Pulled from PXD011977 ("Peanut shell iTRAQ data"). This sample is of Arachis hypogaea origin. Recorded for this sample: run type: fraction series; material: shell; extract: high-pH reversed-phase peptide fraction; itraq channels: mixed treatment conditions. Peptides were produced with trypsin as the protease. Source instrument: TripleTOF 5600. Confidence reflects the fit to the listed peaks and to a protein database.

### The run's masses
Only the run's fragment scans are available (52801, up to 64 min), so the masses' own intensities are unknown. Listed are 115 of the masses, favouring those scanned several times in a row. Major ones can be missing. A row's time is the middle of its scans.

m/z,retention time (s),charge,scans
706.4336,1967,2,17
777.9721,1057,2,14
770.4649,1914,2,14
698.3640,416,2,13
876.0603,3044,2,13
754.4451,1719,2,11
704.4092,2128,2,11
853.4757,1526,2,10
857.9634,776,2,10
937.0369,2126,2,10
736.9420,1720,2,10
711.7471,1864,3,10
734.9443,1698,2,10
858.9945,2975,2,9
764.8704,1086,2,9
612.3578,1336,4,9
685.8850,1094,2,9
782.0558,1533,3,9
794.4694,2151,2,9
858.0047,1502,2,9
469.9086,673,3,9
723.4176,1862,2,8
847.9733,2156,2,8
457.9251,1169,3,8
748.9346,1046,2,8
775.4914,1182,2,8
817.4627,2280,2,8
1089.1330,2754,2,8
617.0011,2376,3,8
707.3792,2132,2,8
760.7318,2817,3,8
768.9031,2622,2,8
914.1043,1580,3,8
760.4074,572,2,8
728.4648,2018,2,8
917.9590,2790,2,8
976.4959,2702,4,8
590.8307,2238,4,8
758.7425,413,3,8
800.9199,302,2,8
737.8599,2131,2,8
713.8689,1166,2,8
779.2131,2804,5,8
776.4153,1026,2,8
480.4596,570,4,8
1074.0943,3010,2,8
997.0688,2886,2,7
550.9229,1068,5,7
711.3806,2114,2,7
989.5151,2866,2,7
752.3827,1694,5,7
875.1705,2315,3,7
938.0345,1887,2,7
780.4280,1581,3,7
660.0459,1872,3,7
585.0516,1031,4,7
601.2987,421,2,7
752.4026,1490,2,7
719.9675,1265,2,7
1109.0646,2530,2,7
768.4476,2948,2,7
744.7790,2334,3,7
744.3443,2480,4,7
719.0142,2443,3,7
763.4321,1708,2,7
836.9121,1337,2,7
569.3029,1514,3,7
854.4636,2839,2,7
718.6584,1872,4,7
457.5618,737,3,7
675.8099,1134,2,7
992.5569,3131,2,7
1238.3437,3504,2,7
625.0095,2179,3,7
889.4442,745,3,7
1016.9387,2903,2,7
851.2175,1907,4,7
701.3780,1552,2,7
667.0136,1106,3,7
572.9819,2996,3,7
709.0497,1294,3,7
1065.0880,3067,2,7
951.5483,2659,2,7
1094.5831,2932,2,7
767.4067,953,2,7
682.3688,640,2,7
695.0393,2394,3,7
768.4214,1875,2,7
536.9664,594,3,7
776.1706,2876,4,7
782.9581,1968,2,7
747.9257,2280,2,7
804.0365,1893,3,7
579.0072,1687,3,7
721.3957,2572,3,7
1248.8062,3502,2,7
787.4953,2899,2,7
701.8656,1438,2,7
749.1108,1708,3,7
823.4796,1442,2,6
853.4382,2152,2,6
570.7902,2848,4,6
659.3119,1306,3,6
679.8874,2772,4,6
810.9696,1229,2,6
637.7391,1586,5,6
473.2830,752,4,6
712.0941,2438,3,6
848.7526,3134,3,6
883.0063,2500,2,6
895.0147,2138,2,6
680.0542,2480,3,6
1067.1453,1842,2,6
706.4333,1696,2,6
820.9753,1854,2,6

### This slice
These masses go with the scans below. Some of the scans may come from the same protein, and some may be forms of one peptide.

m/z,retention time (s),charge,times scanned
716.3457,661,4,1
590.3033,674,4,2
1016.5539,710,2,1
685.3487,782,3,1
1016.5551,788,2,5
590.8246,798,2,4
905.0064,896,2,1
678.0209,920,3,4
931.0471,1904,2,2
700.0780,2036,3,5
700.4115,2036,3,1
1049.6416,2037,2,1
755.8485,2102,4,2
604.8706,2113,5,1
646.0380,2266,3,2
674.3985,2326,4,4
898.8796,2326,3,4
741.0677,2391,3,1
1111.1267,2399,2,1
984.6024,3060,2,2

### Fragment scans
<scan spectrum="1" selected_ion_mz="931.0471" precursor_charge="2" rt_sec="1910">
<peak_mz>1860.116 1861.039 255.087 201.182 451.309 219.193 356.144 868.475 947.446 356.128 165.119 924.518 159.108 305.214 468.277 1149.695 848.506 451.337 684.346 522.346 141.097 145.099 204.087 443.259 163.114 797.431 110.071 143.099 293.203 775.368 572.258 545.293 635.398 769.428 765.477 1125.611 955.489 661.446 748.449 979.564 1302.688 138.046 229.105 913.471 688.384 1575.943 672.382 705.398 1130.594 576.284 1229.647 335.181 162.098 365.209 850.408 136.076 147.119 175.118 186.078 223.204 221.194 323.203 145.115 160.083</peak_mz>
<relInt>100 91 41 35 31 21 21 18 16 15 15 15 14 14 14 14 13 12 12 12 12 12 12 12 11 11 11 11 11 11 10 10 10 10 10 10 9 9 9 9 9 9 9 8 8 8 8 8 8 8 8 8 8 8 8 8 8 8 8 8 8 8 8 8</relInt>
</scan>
Marked peaks:
imm Y	136.076
intact tag	305.214
y1+	451.309
b1+	468.277
y2+	522.346
b3+	684.346
b4+	797.431
b5+	868.475
b6+	955.489
b8+	1125.611
Peptide call: [iTRAQ8plex]-YTDIASLGTLAK[iTRAQ8plex] (0.90)
Protein: Protein transport protein Sec24-like (Ahy_B06g080897, A0A444YJC7)

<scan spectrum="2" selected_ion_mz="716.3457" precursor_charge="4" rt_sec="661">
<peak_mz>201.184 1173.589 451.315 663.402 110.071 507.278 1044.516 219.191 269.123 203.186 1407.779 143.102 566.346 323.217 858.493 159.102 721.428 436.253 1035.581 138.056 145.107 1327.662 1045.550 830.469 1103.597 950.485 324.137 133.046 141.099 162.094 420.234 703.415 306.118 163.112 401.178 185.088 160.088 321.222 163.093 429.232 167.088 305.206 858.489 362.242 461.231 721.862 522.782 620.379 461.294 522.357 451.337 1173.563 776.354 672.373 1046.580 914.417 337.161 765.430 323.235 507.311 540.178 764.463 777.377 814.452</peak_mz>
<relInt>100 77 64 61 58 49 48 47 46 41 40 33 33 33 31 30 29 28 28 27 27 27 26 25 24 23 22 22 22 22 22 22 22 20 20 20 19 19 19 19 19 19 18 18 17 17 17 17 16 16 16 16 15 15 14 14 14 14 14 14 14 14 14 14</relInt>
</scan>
Marked peaks:
imm H	110.071
b1+	436.253
y1+	451.315
b7++	522.782
y2+	566.346
b3+	620.379
y3+	663.402
b4-H2O+	703.415
b4+	721.428
b5+	858.489
b14++	914.417
y7+	1035.581
b8+	1173.589
b10+	1327.662
Peptide call: [iTRAQ8plex]-MAITHADEPGNC[Carbamidomethyl]PEPSSTPDK[iTRAQ8plex] (0.99)
Protein: Purple acid phosphatase (Ahy_A04g021420, A0A445DKP4)

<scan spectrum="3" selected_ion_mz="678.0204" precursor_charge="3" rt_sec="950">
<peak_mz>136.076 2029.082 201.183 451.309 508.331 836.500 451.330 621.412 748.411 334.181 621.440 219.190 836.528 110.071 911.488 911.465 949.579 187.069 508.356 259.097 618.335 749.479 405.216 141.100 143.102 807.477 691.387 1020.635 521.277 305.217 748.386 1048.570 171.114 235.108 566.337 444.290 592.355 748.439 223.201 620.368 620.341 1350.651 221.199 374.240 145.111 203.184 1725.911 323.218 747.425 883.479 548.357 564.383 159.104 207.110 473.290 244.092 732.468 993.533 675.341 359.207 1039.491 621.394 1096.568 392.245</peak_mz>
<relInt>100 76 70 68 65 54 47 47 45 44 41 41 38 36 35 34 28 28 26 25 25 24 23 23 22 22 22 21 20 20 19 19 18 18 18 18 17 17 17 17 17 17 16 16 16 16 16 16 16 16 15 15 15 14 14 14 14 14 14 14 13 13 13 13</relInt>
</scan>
Marked peaks:
imm Y	136.076
internal GEG	244.092
b1+	392.245
y1+	451.309
y2+	508.331
b2+	521.277
a3+	592.355
b3+	620.368
y3+	621.412
b4+	691.387
y4-H2O+	732.468
b5+	748.411
y5+	807.477
a6+	883.479
b6+	911.488
y7+	993.533
b8+	1096.568
Peptide call: [iTRAQ8plex]-SEVAGYQGEGELGK[iTRAQ8plex] (0.99)
Protein: Malate dehydrogenase (Ahy_B03g066347, A0A445A3S6)

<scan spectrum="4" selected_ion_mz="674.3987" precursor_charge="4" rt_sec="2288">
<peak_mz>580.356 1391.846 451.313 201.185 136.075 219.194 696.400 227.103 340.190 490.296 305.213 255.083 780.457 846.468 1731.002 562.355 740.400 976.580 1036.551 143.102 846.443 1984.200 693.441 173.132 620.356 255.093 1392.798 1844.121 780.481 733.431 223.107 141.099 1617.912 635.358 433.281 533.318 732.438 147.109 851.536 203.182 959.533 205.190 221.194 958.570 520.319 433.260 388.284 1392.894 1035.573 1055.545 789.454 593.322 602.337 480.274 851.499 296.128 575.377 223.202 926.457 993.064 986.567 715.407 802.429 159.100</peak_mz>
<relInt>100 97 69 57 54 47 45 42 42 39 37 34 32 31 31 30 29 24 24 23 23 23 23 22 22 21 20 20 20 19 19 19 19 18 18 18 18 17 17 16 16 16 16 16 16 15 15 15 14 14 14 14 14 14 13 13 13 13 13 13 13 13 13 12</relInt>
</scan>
Marked peaks:
intact tag	305.213
b1+	433.260
y1+	451.313
b2+	490.296
y2-H2O+	562.355
a3+	575.377
y2+	580.356
y3+	693.441
y4+	780.481
b5+	846.468
y5+	851.499
b6+	959.533
b13-NH3++	993.064
b7+	1391.846
b9+	1617.912
b10+	1731.002
b11+	1844.121
b13-H2O+	1984.200
Peptide call: [iTRAQ8plex]-QGLENLK[iTRAQ8plex]PELLASIEK[iTRAQ8plex] (0.99)
Protein: Malate dehydrogenase (Ahy_B03g066347, A0A445A3S6)

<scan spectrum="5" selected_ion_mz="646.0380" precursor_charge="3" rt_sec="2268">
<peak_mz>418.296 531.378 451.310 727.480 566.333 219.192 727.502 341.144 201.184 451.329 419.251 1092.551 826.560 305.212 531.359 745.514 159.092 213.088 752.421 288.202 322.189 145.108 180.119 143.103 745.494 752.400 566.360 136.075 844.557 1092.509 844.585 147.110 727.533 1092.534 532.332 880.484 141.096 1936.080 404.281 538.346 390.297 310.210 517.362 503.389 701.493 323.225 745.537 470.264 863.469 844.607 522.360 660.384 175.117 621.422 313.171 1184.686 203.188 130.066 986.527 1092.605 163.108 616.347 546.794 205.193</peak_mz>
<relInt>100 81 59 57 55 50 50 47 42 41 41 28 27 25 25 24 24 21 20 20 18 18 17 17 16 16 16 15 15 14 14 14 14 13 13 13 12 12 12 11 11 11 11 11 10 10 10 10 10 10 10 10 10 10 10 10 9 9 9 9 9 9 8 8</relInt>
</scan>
Marked peaks:
imm W	159.092
intact tag	305.212
internal PDQ	341.144
a1+	390.297
b1+	418.296
y1+	451.310
a2+	503.389
b2+	531.378
y6++	546.794
b4-H2O+	727.502
b4+	745.514
y3+	752.421
b5-H2O+	826.560
b5+	844.585
y4-NH3+	863.469
y4+	880.484
y6+	1092.551
Peptide call: [iTRAQ8plex]-LILTVPDQWDK[iTRAQ8plex] (0.99)
Protein: 4-coumarate--CoA ligase (Ahy_B08g094024, A0A444Y7M1)

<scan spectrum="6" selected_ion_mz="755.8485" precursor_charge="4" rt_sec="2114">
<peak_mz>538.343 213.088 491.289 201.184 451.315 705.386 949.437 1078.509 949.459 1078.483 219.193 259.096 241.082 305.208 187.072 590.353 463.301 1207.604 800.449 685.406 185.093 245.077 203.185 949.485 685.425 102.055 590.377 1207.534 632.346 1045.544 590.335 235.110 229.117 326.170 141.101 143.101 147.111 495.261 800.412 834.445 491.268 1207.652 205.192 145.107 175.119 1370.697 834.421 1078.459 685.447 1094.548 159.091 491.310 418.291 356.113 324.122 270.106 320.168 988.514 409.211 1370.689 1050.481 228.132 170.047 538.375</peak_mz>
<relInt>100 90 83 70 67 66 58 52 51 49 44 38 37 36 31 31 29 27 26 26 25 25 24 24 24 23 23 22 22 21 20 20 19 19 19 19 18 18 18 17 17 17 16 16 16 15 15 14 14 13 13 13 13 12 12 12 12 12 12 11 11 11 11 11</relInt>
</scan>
Marked peaks:
imm E	102.055
imm W	159.091
internal LGG	228.132
internal PDL	326.170
y1+	451.315
a1+	463.301
b1+	491.289
y2+	538.343
b2+	590.353
y3+	685.425
b3+	705.386
y4+	800.449
b4+	834.421
b5+	949.459
y6+	988.514
y7+	1045.544
b6+	1078.509
b7+	1207.534
y10+	1370.689
Peptide call: [iTRAQ8plex]-WVDEDEEEGAGEPDLGGMDFSK[iTRAQ8plex] (0.99)
Protein: Co-chaperone protein p23 (Ahy_A06g027034, A0A445CMF2)

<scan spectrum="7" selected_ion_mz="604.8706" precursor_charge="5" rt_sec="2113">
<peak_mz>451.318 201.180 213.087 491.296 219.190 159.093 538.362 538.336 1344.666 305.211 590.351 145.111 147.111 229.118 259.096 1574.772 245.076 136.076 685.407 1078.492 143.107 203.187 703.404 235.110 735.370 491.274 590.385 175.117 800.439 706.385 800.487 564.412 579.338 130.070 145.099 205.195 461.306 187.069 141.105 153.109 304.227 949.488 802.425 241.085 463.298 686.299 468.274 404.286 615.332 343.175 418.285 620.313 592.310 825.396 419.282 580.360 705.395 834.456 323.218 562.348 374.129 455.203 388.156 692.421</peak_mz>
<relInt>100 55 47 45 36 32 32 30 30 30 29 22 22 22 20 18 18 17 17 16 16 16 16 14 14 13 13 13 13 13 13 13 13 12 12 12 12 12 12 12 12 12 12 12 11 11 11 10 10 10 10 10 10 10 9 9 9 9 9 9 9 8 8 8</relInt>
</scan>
Same neutral mass as scan 6, in a different charge state and at about the same time. The peaks in common include that scan's b1+, b2+, b3+, b6+, y1+, y2+ and y4+.
Marked peaks:
imm W	159.093
intact tag	305.211
y1+	451.318
a1+	463.298
b1+	491.296
y2+	538.336
b2+	590.351
y3+	685.407
b3+	705.395
y4+	800.439
b6+	1078.492
Peptide call: [iTRAQ8plex]-WVDEDEEEGAGEPDLGGMDFSK[iTRAQ8plex] (0.90)
Protein: Co-chaperone protein p23 (Ahy_A06g027034, A0A445CMF2)

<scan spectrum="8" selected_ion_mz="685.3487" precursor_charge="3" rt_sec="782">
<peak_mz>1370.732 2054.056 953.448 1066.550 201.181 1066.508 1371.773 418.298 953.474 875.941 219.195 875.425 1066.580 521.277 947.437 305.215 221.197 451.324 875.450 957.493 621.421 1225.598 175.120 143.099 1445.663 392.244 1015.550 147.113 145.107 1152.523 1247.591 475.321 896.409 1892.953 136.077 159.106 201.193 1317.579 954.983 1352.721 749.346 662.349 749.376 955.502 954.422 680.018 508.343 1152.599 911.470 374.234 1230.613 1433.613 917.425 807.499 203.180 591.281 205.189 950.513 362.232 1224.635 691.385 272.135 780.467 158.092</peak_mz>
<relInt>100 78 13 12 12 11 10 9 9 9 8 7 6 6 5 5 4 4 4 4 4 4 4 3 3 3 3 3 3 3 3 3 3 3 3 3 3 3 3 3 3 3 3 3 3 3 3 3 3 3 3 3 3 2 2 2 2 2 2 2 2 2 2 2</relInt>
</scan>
Marked peaks:
imm Y	136.077
intact tag	305.215
b1+	392.244
y1+	451.324
y2+	508.343
b2+	521.277
y3+	621.421
b4+	691.385
y5+	807.499
b6+	911.470
y7+	1015.550
b9+	1247.591
precursor+	2054.056
Peptide call: [iTRAQ8plex]-SEVAGYQGEGELGK[iTRAQ8plex] + a sodium ion in place of a proton (+21.982 Da) (site open) (0.40)
Protein: Malate dehydrogenase (Ahy_B03g066347, A0A445A3S6), if the peptide is right

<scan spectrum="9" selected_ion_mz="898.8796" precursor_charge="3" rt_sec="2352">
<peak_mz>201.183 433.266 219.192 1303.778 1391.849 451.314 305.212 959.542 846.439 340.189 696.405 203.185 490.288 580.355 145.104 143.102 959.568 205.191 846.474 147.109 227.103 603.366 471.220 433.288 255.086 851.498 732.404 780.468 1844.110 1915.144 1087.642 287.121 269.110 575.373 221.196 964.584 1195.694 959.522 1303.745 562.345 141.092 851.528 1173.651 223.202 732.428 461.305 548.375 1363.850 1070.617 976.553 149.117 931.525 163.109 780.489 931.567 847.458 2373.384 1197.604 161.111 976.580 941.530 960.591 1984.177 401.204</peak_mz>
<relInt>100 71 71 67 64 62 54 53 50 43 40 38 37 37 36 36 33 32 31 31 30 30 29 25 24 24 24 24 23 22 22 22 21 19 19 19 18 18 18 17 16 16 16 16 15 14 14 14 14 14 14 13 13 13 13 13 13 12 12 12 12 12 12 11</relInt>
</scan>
The same neutral mass as scan 4, in a different charge state. Shared peaks include that scan's b2+, b5+, b6+, b7+, b11+, y1+, y2+ and y4+.
Marked peaks:
intact tag	305.212
internal ASIE	401.204
b1+	433.266
y1+	451.314
b2+	490.288
y2-H2O+	562.345
a3+	575.373
y2+	580.355
b3+	603.366
b4+	732.428
y4+	780.468
b5+	846.474
y5+	851.528
b6-H2O+	941.530
b6+	959.542
y6+	964.584
y9+	1303.778
a7+	1363.850
b7+	1391.849
b11+	1844.110
b12+	1915.144
b13-H2O+	1984.177
Peptide call: [iTRAQ8plex]-QGLENLK[iTRAQ8plex]PELLASIEK[iTRAQ8plex] (0.99)
Protein: Malate dehydrogenase (Ahy_B03g066347, A0A445A3S6)

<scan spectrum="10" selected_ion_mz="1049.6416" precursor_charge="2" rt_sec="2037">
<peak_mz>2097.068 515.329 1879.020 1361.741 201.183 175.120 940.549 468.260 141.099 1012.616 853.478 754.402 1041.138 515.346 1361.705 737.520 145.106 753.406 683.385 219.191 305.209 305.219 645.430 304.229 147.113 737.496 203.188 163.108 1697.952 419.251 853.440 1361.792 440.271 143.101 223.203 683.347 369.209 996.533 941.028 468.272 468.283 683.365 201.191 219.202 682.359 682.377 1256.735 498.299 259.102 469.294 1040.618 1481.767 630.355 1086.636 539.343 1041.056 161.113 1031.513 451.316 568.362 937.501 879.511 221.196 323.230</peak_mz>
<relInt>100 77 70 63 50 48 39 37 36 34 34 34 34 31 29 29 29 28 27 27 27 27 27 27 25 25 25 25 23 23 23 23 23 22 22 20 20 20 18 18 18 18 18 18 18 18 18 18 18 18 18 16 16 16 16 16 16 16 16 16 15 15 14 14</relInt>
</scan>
Marked peaks:
y1+	175.120
y4-NH3+	498.299
y4+	515.329
y5+	630.355
b1+	737.520
y9+	1012.616
precursor-H2O++	1040.618
b4+	1086.636
b6+	1256.735
y12+	1361.741
b10+	1697.952
Peptide call: [iTRAQ8plex]-K[iTRAQ8plex]GYEVAIVDNLIR (0.99)
Protein: UDP-sulfoquinovose synthase (SQD1, H9L6X4)

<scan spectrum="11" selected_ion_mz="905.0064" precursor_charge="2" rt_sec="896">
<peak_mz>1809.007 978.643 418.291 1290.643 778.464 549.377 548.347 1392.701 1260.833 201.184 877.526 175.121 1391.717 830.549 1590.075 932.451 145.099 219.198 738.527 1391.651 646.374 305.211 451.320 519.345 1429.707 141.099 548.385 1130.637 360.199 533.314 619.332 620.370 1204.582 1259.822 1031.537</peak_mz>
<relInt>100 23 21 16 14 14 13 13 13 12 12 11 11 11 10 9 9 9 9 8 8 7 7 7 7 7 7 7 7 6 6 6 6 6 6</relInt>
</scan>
Marked peaks:
y1+	175.121
intact tag	305.211
b1+	418.291
b2+	519.345
y5+	533.314
b5+	778.464
b6+	877.526
y10+	1031.537
b9-H2O+	1130.637
y13+	1290.643
y14+	1391.717
precursor+	1809.007
Peptide call: [iTRAQ8plex]-LTTSAVPSSQSLASR (0.90)
Protein: Protein transport protein Sec24-like (Ahy_B06g080897, A0A444YJC7)

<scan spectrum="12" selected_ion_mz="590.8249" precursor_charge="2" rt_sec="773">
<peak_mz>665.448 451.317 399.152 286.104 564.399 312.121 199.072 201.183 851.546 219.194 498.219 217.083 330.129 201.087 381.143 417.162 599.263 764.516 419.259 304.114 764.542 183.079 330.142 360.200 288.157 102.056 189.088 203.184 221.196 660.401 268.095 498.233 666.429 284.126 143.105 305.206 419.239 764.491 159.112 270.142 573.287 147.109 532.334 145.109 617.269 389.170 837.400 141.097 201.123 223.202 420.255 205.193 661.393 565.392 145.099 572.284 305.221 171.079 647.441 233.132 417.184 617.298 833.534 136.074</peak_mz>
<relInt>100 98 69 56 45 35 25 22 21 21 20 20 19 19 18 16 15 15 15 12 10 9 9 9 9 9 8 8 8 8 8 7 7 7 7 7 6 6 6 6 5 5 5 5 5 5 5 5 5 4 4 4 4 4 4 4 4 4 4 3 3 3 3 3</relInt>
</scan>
Marked peaks:
b2-H2O+	183.079
internal SE-CO	189.088
internal SE-H2O	199.072
b2+	201.087
internal VT	201.123
internal SE	217.083
internal SVT-H2O	270.142
internal SES-H2O	286.104
internal SVT	288.157
internal SES	304.114
b3-H2O+	312.121
b3+	330.129
b4-H2O+	399.152
b4+	417.162
y1+	451.317
b5-H2O+	498.219
y2+	564.399
b6-H2O+	599.263
b6+	617.269
y3-H2O+	647.441
y3+	665.448
y4+	764.516
y5-H2O+	833.534
y5+	851.546
Peptide call: [Acetyl]-ASESVTLK[iTRAQ8plex] (0.99)
Protein: SCP2 domain-containing protein (Ahy_B06g086022, A0A444YWH7)

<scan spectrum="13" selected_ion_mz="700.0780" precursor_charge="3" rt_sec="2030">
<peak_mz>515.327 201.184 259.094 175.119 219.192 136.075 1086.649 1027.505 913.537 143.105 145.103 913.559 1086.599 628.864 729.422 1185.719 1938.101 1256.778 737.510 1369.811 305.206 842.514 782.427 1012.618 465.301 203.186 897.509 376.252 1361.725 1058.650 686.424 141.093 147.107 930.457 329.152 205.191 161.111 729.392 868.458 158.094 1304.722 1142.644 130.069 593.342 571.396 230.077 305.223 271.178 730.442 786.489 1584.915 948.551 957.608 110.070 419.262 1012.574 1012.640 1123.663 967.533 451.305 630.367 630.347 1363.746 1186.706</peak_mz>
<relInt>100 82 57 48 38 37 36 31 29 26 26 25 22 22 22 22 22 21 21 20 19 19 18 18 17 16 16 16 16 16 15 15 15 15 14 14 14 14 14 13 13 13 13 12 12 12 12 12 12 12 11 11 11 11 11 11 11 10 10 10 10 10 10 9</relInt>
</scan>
The same neutral mass as scan 10, at another charge and at about the same time. Shared peaks include that scan's b1+, b4+, y1+, y4+, y5+, y9+ and y12+.
Marked peaks:
imm Y	136.075
y1-NH3+	158.094
y1+	175.119
y2-NH3+	271.178
y4+	515.327
y5+	630.347
y6+	729.422
b1+	737.510
y7+	842.514
b11-NH3++	897.509
y8+	913.537
b3+	957.608
y9+	1012.618
b4+	1086.649
y10-H2O+	1123.663
b5+	1185.719
y11+	1304.722
y12+	1361.725
b7+	1369.811
Peptide call: [iTRAQ8plex]-K[iTRAQ8plex]GYEVAIVDNLIR (0.99)
Protein: UDP-sulfoquinovose synthase (SQD1, H9L6X4)

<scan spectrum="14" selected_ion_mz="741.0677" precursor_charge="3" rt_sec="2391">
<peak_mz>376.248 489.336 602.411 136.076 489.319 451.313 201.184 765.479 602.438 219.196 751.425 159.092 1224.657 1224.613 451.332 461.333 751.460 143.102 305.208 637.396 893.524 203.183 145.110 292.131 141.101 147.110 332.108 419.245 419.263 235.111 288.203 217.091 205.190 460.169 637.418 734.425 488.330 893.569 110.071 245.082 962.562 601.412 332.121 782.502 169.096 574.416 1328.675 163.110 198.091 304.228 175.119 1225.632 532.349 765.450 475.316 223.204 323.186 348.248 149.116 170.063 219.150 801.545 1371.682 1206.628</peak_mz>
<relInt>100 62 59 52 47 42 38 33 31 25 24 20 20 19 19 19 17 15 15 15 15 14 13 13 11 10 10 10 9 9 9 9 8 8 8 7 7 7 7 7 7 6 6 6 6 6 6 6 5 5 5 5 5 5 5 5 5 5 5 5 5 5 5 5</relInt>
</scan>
Marked peaks:
imm Y	136.076
imm W	159.092
internal SED	332.108
a1+	348.248
b1+	376.248
y1+	451.313
a2+	461.333
b2+	489.336
a3+	574.416
b3+	602.411
y2+	637.396
y3-NH3+	734.425
b4+	765.479
b5+	893.524
b6-H2O+	962.562
b8-H2O+	1206.628
y7-NH3+	1224.613
b8+	1224.657
y8+	1328.675
b9+	1371.682
Peptide call: [iTRAQ8plex]-AILYQSEDFVNWK[iTRAQ8plex] (0.99)
Protein: Uncharacterized protein (Ahy_A07g033223, A0A445C8N2)

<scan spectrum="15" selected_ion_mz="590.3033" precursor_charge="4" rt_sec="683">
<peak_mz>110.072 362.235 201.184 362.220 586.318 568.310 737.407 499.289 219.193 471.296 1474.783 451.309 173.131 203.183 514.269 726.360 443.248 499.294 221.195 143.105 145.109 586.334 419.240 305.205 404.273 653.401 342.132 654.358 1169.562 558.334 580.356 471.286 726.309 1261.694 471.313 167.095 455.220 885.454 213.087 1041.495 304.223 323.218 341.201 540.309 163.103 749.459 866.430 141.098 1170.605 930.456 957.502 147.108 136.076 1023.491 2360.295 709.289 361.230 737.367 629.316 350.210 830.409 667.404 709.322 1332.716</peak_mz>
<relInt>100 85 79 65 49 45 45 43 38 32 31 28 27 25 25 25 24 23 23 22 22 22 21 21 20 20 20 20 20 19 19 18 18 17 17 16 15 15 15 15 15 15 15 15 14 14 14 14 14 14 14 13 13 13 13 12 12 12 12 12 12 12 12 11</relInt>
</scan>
Marked peaks:
imm H	110.072
b4-H2O++	341.201
internal PDE	342.132
b4++	350.210
b1+	362.235
b6++	443.248
a2+	471.296
b2+	499.294
a3+	558.334
b3-H2O+	568.310
y2+	580.356
b3+	586.318
y10++	737.407
y8+	1261.694
Peptide call: [iTRAQ8plex]-GHSLADPDELRDPAEK[iTRAQ8plex] (0.90)
Protein: Pyruvate dehydrogenase E1 component subunit alpha (Ahy_A02g009653, A0A445EHL8)

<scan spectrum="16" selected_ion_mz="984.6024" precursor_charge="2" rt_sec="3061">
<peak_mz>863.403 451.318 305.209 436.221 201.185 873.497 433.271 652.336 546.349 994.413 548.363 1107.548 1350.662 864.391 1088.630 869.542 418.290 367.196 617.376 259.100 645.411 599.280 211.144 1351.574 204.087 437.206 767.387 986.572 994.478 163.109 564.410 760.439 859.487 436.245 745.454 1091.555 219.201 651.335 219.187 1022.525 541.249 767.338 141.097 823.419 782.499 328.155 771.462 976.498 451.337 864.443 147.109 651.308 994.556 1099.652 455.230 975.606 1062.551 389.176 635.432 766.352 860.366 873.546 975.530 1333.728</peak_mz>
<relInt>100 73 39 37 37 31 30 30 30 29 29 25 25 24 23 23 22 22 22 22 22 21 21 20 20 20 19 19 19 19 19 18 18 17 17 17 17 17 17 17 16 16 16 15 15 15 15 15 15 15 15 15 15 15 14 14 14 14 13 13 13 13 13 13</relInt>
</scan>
Marked peaks:
b1+	433.271
y1+	451.318
b2+	546.349
y7++	548.363
y2+	564.410
y3+	635.432
b4+	745.454
y4+	782.499
y5+	869.542
b5+	873.497
precursor-H2O++	975.606
Peptide call: [iTRAQ8plex]-QLAQQILSFAIK[iTRAQ8plex] (0.99)
Protein: Transmembrane protein (Ahy_B07g087629, A0A444YCL1)

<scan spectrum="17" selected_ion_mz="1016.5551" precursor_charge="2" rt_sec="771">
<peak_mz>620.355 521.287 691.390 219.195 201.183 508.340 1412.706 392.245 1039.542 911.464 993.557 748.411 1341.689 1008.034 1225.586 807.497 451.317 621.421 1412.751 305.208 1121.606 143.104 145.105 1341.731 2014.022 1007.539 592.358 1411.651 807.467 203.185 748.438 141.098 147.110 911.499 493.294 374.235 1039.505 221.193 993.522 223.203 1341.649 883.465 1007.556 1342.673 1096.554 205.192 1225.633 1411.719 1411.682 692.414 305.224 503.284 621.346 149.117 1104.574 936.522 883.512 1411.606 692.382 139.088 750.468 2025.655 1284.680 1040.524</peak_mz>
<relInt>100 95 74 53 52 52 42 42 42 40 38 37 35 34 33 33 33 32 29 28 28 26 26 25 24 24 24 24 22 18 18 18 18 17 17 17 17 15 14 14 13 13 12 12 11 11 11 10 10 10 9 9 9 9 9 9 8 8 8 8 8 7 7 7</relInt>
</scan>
Same neutral mass as scan 3, in a different charge state, but 3 min earlier. Shared peaks include scan 3's b2+, b3+, b4+, b5+, b8+, y1+, y2+ and y3+.
Marked peaks:
b1+	392.245
y1+	451.317
a2+	493.294
b2-H2O+	503.284
y2+	508.340
b2+	521.287
a3+	592.358
b3+	620.355
y3+	621.421
b4+	691.390
b5+	748.411
y4+	750.468
y5+	807.497
b6+	911.464
y6+	936.522
y7+	993.557
precursor-H2O++	1007.539
precursor-NH3++	1008.034
b7+	1039.542
b8+	1096.554
y8-NH3+	1104.574
y8+	1121.606
b9+	1225.586
y9+	1284.680
y10+	1341.689
b11+	1411.651
y11+	1412.751
Peptide call: [iTRAQ8plex]-SEVAGYQGEGELGK[iTRAQ8plex] (0.99)
Protein: Malate dehydrogenase (Ahy_B03g066347, A0A445A3S6)

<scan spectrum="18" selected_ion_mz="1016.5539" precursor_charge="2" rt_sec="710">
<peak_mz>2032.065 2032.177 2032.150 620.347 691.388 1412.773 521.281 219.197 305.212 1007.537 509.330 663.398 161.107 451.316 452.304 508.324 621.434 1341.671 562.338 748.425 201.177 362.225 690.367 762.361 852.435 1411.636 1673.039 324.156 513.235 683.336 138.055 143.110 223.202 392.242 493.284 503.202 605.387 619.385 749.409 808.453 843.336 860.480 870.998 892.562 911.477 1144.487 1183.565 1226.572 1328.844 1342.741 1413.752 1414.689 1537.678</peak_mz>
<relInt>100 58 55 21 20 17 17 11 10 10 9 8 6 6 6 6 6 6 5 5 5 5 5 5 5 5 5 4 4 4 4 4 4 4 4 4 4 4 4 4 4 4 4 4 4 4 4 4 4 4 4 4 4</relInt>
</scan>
The same precursor as scan 17. Recurring here: scan 17's b3+, b4+, b5+, b6+, b11+, y1+, y3+ and y10+.
Marked peaks:
intact tag	305.212
b1+	392.242
y1+	451.316
a2+	493.284
b2+	521.281
b3+	620.347
y3+	621.434
a4+	663.398
b4+	691.388
b5+	748.425
b6+	911.477
precursor-H2O++	1007.537
y10+	1341.671
b11+	1411.636
precursor+	2032.065
Peptide call: [iTRAQ8plex]-SEVAGYQGEGELGK[iTRAQ8plex] (0.99)
Protein: Malate dehydrogenase (Ahy_B03g066347, A0A445A3S6)

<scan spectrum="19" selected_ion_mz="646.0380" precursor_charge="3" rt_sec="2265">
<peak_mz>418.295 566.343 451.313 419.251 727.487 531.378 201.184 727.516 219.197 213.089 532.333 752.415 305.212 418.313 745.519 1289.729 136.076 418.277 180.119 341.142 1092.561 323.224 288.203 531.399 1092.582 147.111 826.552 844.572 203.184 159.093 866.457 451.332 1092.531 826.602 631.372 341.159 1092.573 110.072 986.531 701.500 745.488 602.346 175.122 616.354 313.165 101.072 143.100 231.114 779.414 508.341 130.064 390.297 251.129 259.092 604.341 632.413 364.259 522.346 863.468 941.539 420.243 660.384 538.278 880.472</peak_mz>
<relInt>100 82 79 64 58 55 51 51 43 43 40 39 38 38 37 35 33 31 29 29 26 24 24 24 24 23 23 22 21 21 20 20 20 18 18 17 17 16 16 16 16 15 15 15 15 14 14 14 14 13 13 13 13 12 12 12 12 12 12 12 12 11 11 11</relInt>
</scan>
The same precursor as scan 5 and at about the same time. The peaks in common include scan 5's b1+, b2+, b4+, b5+, y1+, y3+, y4+ and y6+.
Marked peaks:
imm Q	101.072
imm W	159.093
intact tag	305.212
internal PDQ	341.142
a1+	390.297
b1+	418.295
y1+	451.313
b2+	531.378
y6-NH3++	538.278
y2+	566.343
b4-H2O+	727.516
b4+	745.519
y3+	752.415
b5+	844.572
y4-NH3+	863.468
y4+	880.472
y6+	1092.561
Peptide call: [iTRAQ8plex]-LILTVPDQWDK[iTRAQ8plex] (0.99)
Protein: 4-coumarate--CoA ligase (Ahy_B08g094024, A0A444Y7M1)

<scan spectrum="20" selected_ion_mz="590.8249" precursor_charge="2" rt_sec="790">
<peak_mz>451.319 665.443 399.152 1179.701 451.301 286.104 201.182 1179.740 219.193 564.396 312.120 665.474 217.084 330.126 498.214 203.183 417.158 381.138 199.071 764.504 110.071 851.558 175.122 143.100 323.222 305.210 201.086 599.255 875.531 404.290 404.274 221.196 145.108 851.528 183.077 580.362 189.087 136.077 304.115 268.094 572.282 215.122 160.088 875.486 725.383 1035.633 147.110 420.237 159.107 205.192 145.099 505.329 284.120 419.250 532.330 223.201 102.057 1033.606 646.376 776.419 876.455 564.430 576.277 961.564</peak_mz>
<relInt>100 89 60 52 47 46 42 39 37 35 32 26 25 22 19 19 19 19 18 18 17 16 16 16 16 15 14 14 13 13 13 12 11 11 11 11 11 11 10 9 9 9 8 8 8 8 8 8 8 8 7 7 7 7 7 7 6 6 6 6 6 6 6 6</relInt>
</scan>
Same precursor as scan 12 and at about the same time. The peaks in common include scan 12's b2+, b3+, b4+, y1+, y2+, y3+, y4+ and y5+.
Marked peaks:
b2-H2O+	183.077
b2+	201.086
intact tag	305.210
b3-H2O+	312.120
b3+	330.126
b4-H2O+	399.152
b4+	417.158
y1+	451.319
b5-H2O+	498.214
y2+	564.396
b6-H2O+	599.255
y3+	665.443
y4+	764.504
y5+	851.558
Peptide call: [Acetyl]-ASESVTLK[iTRAQ8plex] (0.99)
Protein: SCP2 domain-containing protein (Ahy_B06g086022, A0A444YWH7)

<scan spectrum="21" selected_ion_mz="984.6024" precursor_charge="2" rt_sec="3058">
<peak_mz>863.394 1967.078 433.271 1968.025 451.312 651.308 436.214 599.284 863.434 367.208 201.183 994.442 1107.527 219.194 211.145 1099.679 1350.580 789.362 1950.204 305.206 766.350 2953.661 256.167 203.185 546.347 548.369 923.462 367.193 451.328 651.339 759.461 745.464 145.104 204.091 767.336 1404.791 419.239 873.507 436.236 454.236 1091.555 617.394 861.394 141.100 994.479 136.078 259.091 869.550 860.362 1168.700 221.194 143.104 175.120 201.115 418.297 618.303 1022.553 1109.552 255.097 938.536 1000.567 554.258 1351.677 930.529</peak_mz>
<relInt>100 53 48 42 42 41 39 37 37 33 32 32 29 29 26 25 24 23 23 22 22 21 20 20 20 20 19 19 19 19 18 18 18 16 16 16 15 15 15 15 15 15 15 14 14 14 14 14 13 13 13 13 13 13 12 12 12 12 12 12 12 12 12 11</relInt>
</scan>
Same precursor as scan 16 and at about the same time. The peaks in common include scan 16's b1+, b2+, b4+, b5+, y1+ and y5+.
Marked peaks:
b1+	433.271
y1+	451.312
b2+	546.347
b3+	617.394
b4+	745.464
y11-H2O++	759.461
y5+	869.550
b5+	873.507
b7+	1099.679
b8-H2O+	1168.700
b10+	1404.791
Peptide call: [iTRAQ8plex]-QLAQQILSFAIK[iTRAQ8plex] (0.99)
Protein: Transmembrane protein (Ahy_B07g087629, A0A444YCL1)

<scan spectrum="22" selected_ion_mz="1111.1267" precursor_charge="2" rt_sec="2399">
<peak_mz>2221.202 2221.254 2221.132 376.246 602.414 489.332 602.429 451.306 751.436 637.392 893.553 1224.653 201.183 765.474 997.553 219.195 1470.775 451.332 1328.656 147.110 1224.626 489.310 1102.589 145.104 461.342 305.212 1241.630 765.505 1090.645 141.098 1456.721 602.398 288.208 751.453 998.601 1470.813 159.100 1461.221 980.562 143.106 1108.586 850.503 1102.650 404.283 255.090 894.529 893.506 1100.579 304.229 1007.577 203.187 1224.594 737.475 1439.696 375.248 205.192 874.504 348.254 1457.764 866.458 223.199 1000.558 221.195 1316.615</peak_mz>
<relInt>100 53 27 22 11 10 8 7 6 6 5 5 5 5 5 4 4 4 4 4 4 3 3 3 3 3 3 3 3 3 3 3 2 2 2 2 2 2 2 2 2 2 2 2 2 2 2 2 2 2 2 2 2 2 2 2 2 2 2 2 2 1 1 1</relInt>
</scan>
The same neutral mass as scan 14, at another charge and at about the same time. Recurring here: scan 14's b1+, b2+, b3+, b4+, b8+, y1+, y2+ and y8+.
Marked peaks:
intact tag	305.212
a1+	348.254
b1+	376.246
y1+	451.306
a2+	461.342
b2+	489.332
b3+	602.414
y2+	637.392
y3+	751.436
b4+	765.474
y4+	850.503
b5+	893.553
b6+	980.562
y5+	997.553
precursor-NH3++	1102.589
y7-NH3+	1224.626
b8+	1224.653
y7+	1241.630
y8+	1328.656
y9-NH3+	1439.696
y9+	1456.721
b10+	1470.775
precursor+	2221.202
Peptide call: [iTRAQ8plex]-AILYQSEDFVNWK[iTRAQ8plex] (0.99)
Protein: Uncharacterized protein (Ahy_A07g033223, A0A445C8N2)

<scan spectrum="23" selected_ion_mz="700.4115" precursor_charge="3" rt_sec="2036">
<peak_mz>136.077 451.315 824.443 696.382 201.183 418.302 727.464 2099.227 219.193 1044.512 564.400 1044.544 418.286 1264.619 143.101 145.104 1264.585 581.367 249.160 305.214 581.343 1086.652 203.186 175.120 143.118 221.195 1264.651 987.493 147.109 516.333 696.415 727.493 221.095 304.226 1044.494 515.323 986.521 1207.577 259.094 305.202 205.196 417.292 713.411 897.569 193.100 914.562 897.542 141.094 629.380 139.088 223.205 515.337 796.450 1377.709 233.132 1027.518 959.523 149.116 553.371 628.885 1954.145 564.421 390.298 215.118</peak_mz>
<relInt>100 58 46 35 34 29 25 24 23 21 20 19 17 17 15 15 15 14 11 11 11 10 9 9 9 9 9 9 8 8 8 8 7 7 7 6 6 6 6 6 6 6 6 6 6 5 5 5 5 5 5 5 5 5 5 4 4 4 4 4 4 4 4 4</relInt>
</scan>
Marked peaks: -
Peptide call: no reliable match

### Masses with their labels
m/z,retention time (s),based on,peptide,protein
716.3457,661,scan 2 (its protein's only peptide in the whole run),[iTRAQ8plex]-MAITHADEPGNC[Carbamidomethyl]PEPSSTPDK[iTRAQ8plex],Purple acid phosphatase (A0A445DKP4) (rests on one peptide)
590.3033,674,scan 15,[iTRAQ8plex]-GHSLADPDELRDPAEK[iTRAQ8plex],Pyruvate dehydrogenase E1 component subunit alpha (A0A445EHL8)
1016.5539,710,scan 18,[iTRAQ8plex]-SEVAGYQGEGELGK[iTRAQ8plex],Malate dehydrogenase (A0A445A3S6)
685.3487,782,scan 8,"[iTRAQ8plex]-SEVAGYQGEGELGK[iTRAQ8plex], carrying a sodium ion in place of a proton (+21.982 Da) at an undetermined site (only a guess)","Malate dehydrogenase (A0A445A3S6), if the peptide is right"
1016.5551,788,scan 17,[iTRAQ8plex]-SEVAGYQGEGELGK[iTRAQ8plex],Malate dehydrogenase (A0A445A3S6)
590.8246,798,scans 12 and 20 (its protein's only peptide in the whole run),[Acetyl]-ASESVTLK[iTRAQ8plex],SCP2 domain-containing protein (A0A444YWH7) (rests on one peptide)
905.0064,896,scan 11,[iTRAQ8plex]-LTTSAVPSSQSLASR,Protein transport protein Sec24-like (A0A444YJC7)
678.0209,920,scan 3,[iTRAQ8plex]-SEVAGYQGEGELGK[iTRAQ8plex],Malate dehydrogenase (A0A445A3S6)
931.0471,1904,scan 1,[iTRAQ8plex]-YTDIASLGTLAK[iTRAQ8plex],Protein transport protein Sec24-like (A0A444YJC7)
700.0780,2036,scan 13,[iTRAQ8plex]-K[iTRAQ8plex]GYEVAIVDNLIR,SQD1
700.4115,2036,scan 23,not assigned,-
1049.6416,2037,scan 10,[iTRAQ8plex]-K[iTRAQ8plex]GYEVAIVDNLIR,SQD1
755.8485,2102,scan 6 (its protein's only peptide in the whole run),[iTRAQ8plex]-WVDEDEEEGAGEPDLGGMDFSK[iTRAQ8plex],Co-chaperone protein p23 (A0A445CMF2) (rests on one peptide)
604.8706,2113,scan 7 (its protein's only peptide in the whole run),[iTRAQ8plex]-WVDEDEEEGAGEPDLGGMDFSK[iTRAQ8plex],Co-chaperone protein p23 (A0A445CMF2) (rests on one peptide)
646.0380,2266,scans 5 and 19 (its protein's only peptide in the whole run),[iTRAQ8plex]-LILTVPDQWDK[iTRAQ8plex],4-coumarate--CoA ligase (A0A444Y7M1) (rests on one peptide)
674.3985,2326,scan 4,[iTRAQ8plex]-QGLENLK[iTRAQ8plex]PELLASIEK[iTRAQ8plex],Malate dehydrogenase (A0A445A3S6)
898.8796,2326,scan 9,[iTRAQ8plex]-QGLENLK[iTRAQ8plex]PELLASIEK[iTRAQ8plex],Malate dehydrogenase (A0A445A3S6)
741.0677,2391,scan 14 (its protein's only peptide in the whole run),[iTRAQ8plex]-AILYQSEDFVNWK[iTRAQ8plex],Uncharacterized protein (A0A445C8N2) (rests on one peptide)
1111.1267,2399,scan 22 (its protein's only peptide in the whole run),[iTRAQ8plex]-AILYQSEDFVNWK[iTRAQ8plex],Uncharacterized protein (A0A445C8N2) (rests on one peptide)
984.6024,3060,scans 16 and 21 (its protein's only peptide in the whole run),[iTRAQ8plex]-QLAQQILSFAIK[iTRAQ8plex],Transmembrane protein (A0A444YCL1) (rests on one peptide)

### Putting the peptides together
- Scans 1 and 11: 2 peptides of Protein transport protein Sec24-like (Ahy_B06g080897, A0A444YJC7). These scans cover residues 302-316 and 619-630 of its 1011 residues.
- Scans 3, 4, 9, 17 and 18: 2 peptides of Malate dehydrogenase (Ahy_B03g066347, A0A445A3S6). These scans cover residues 84-97 and 323-338 of its 345 residues. Scan 8 may belong here too.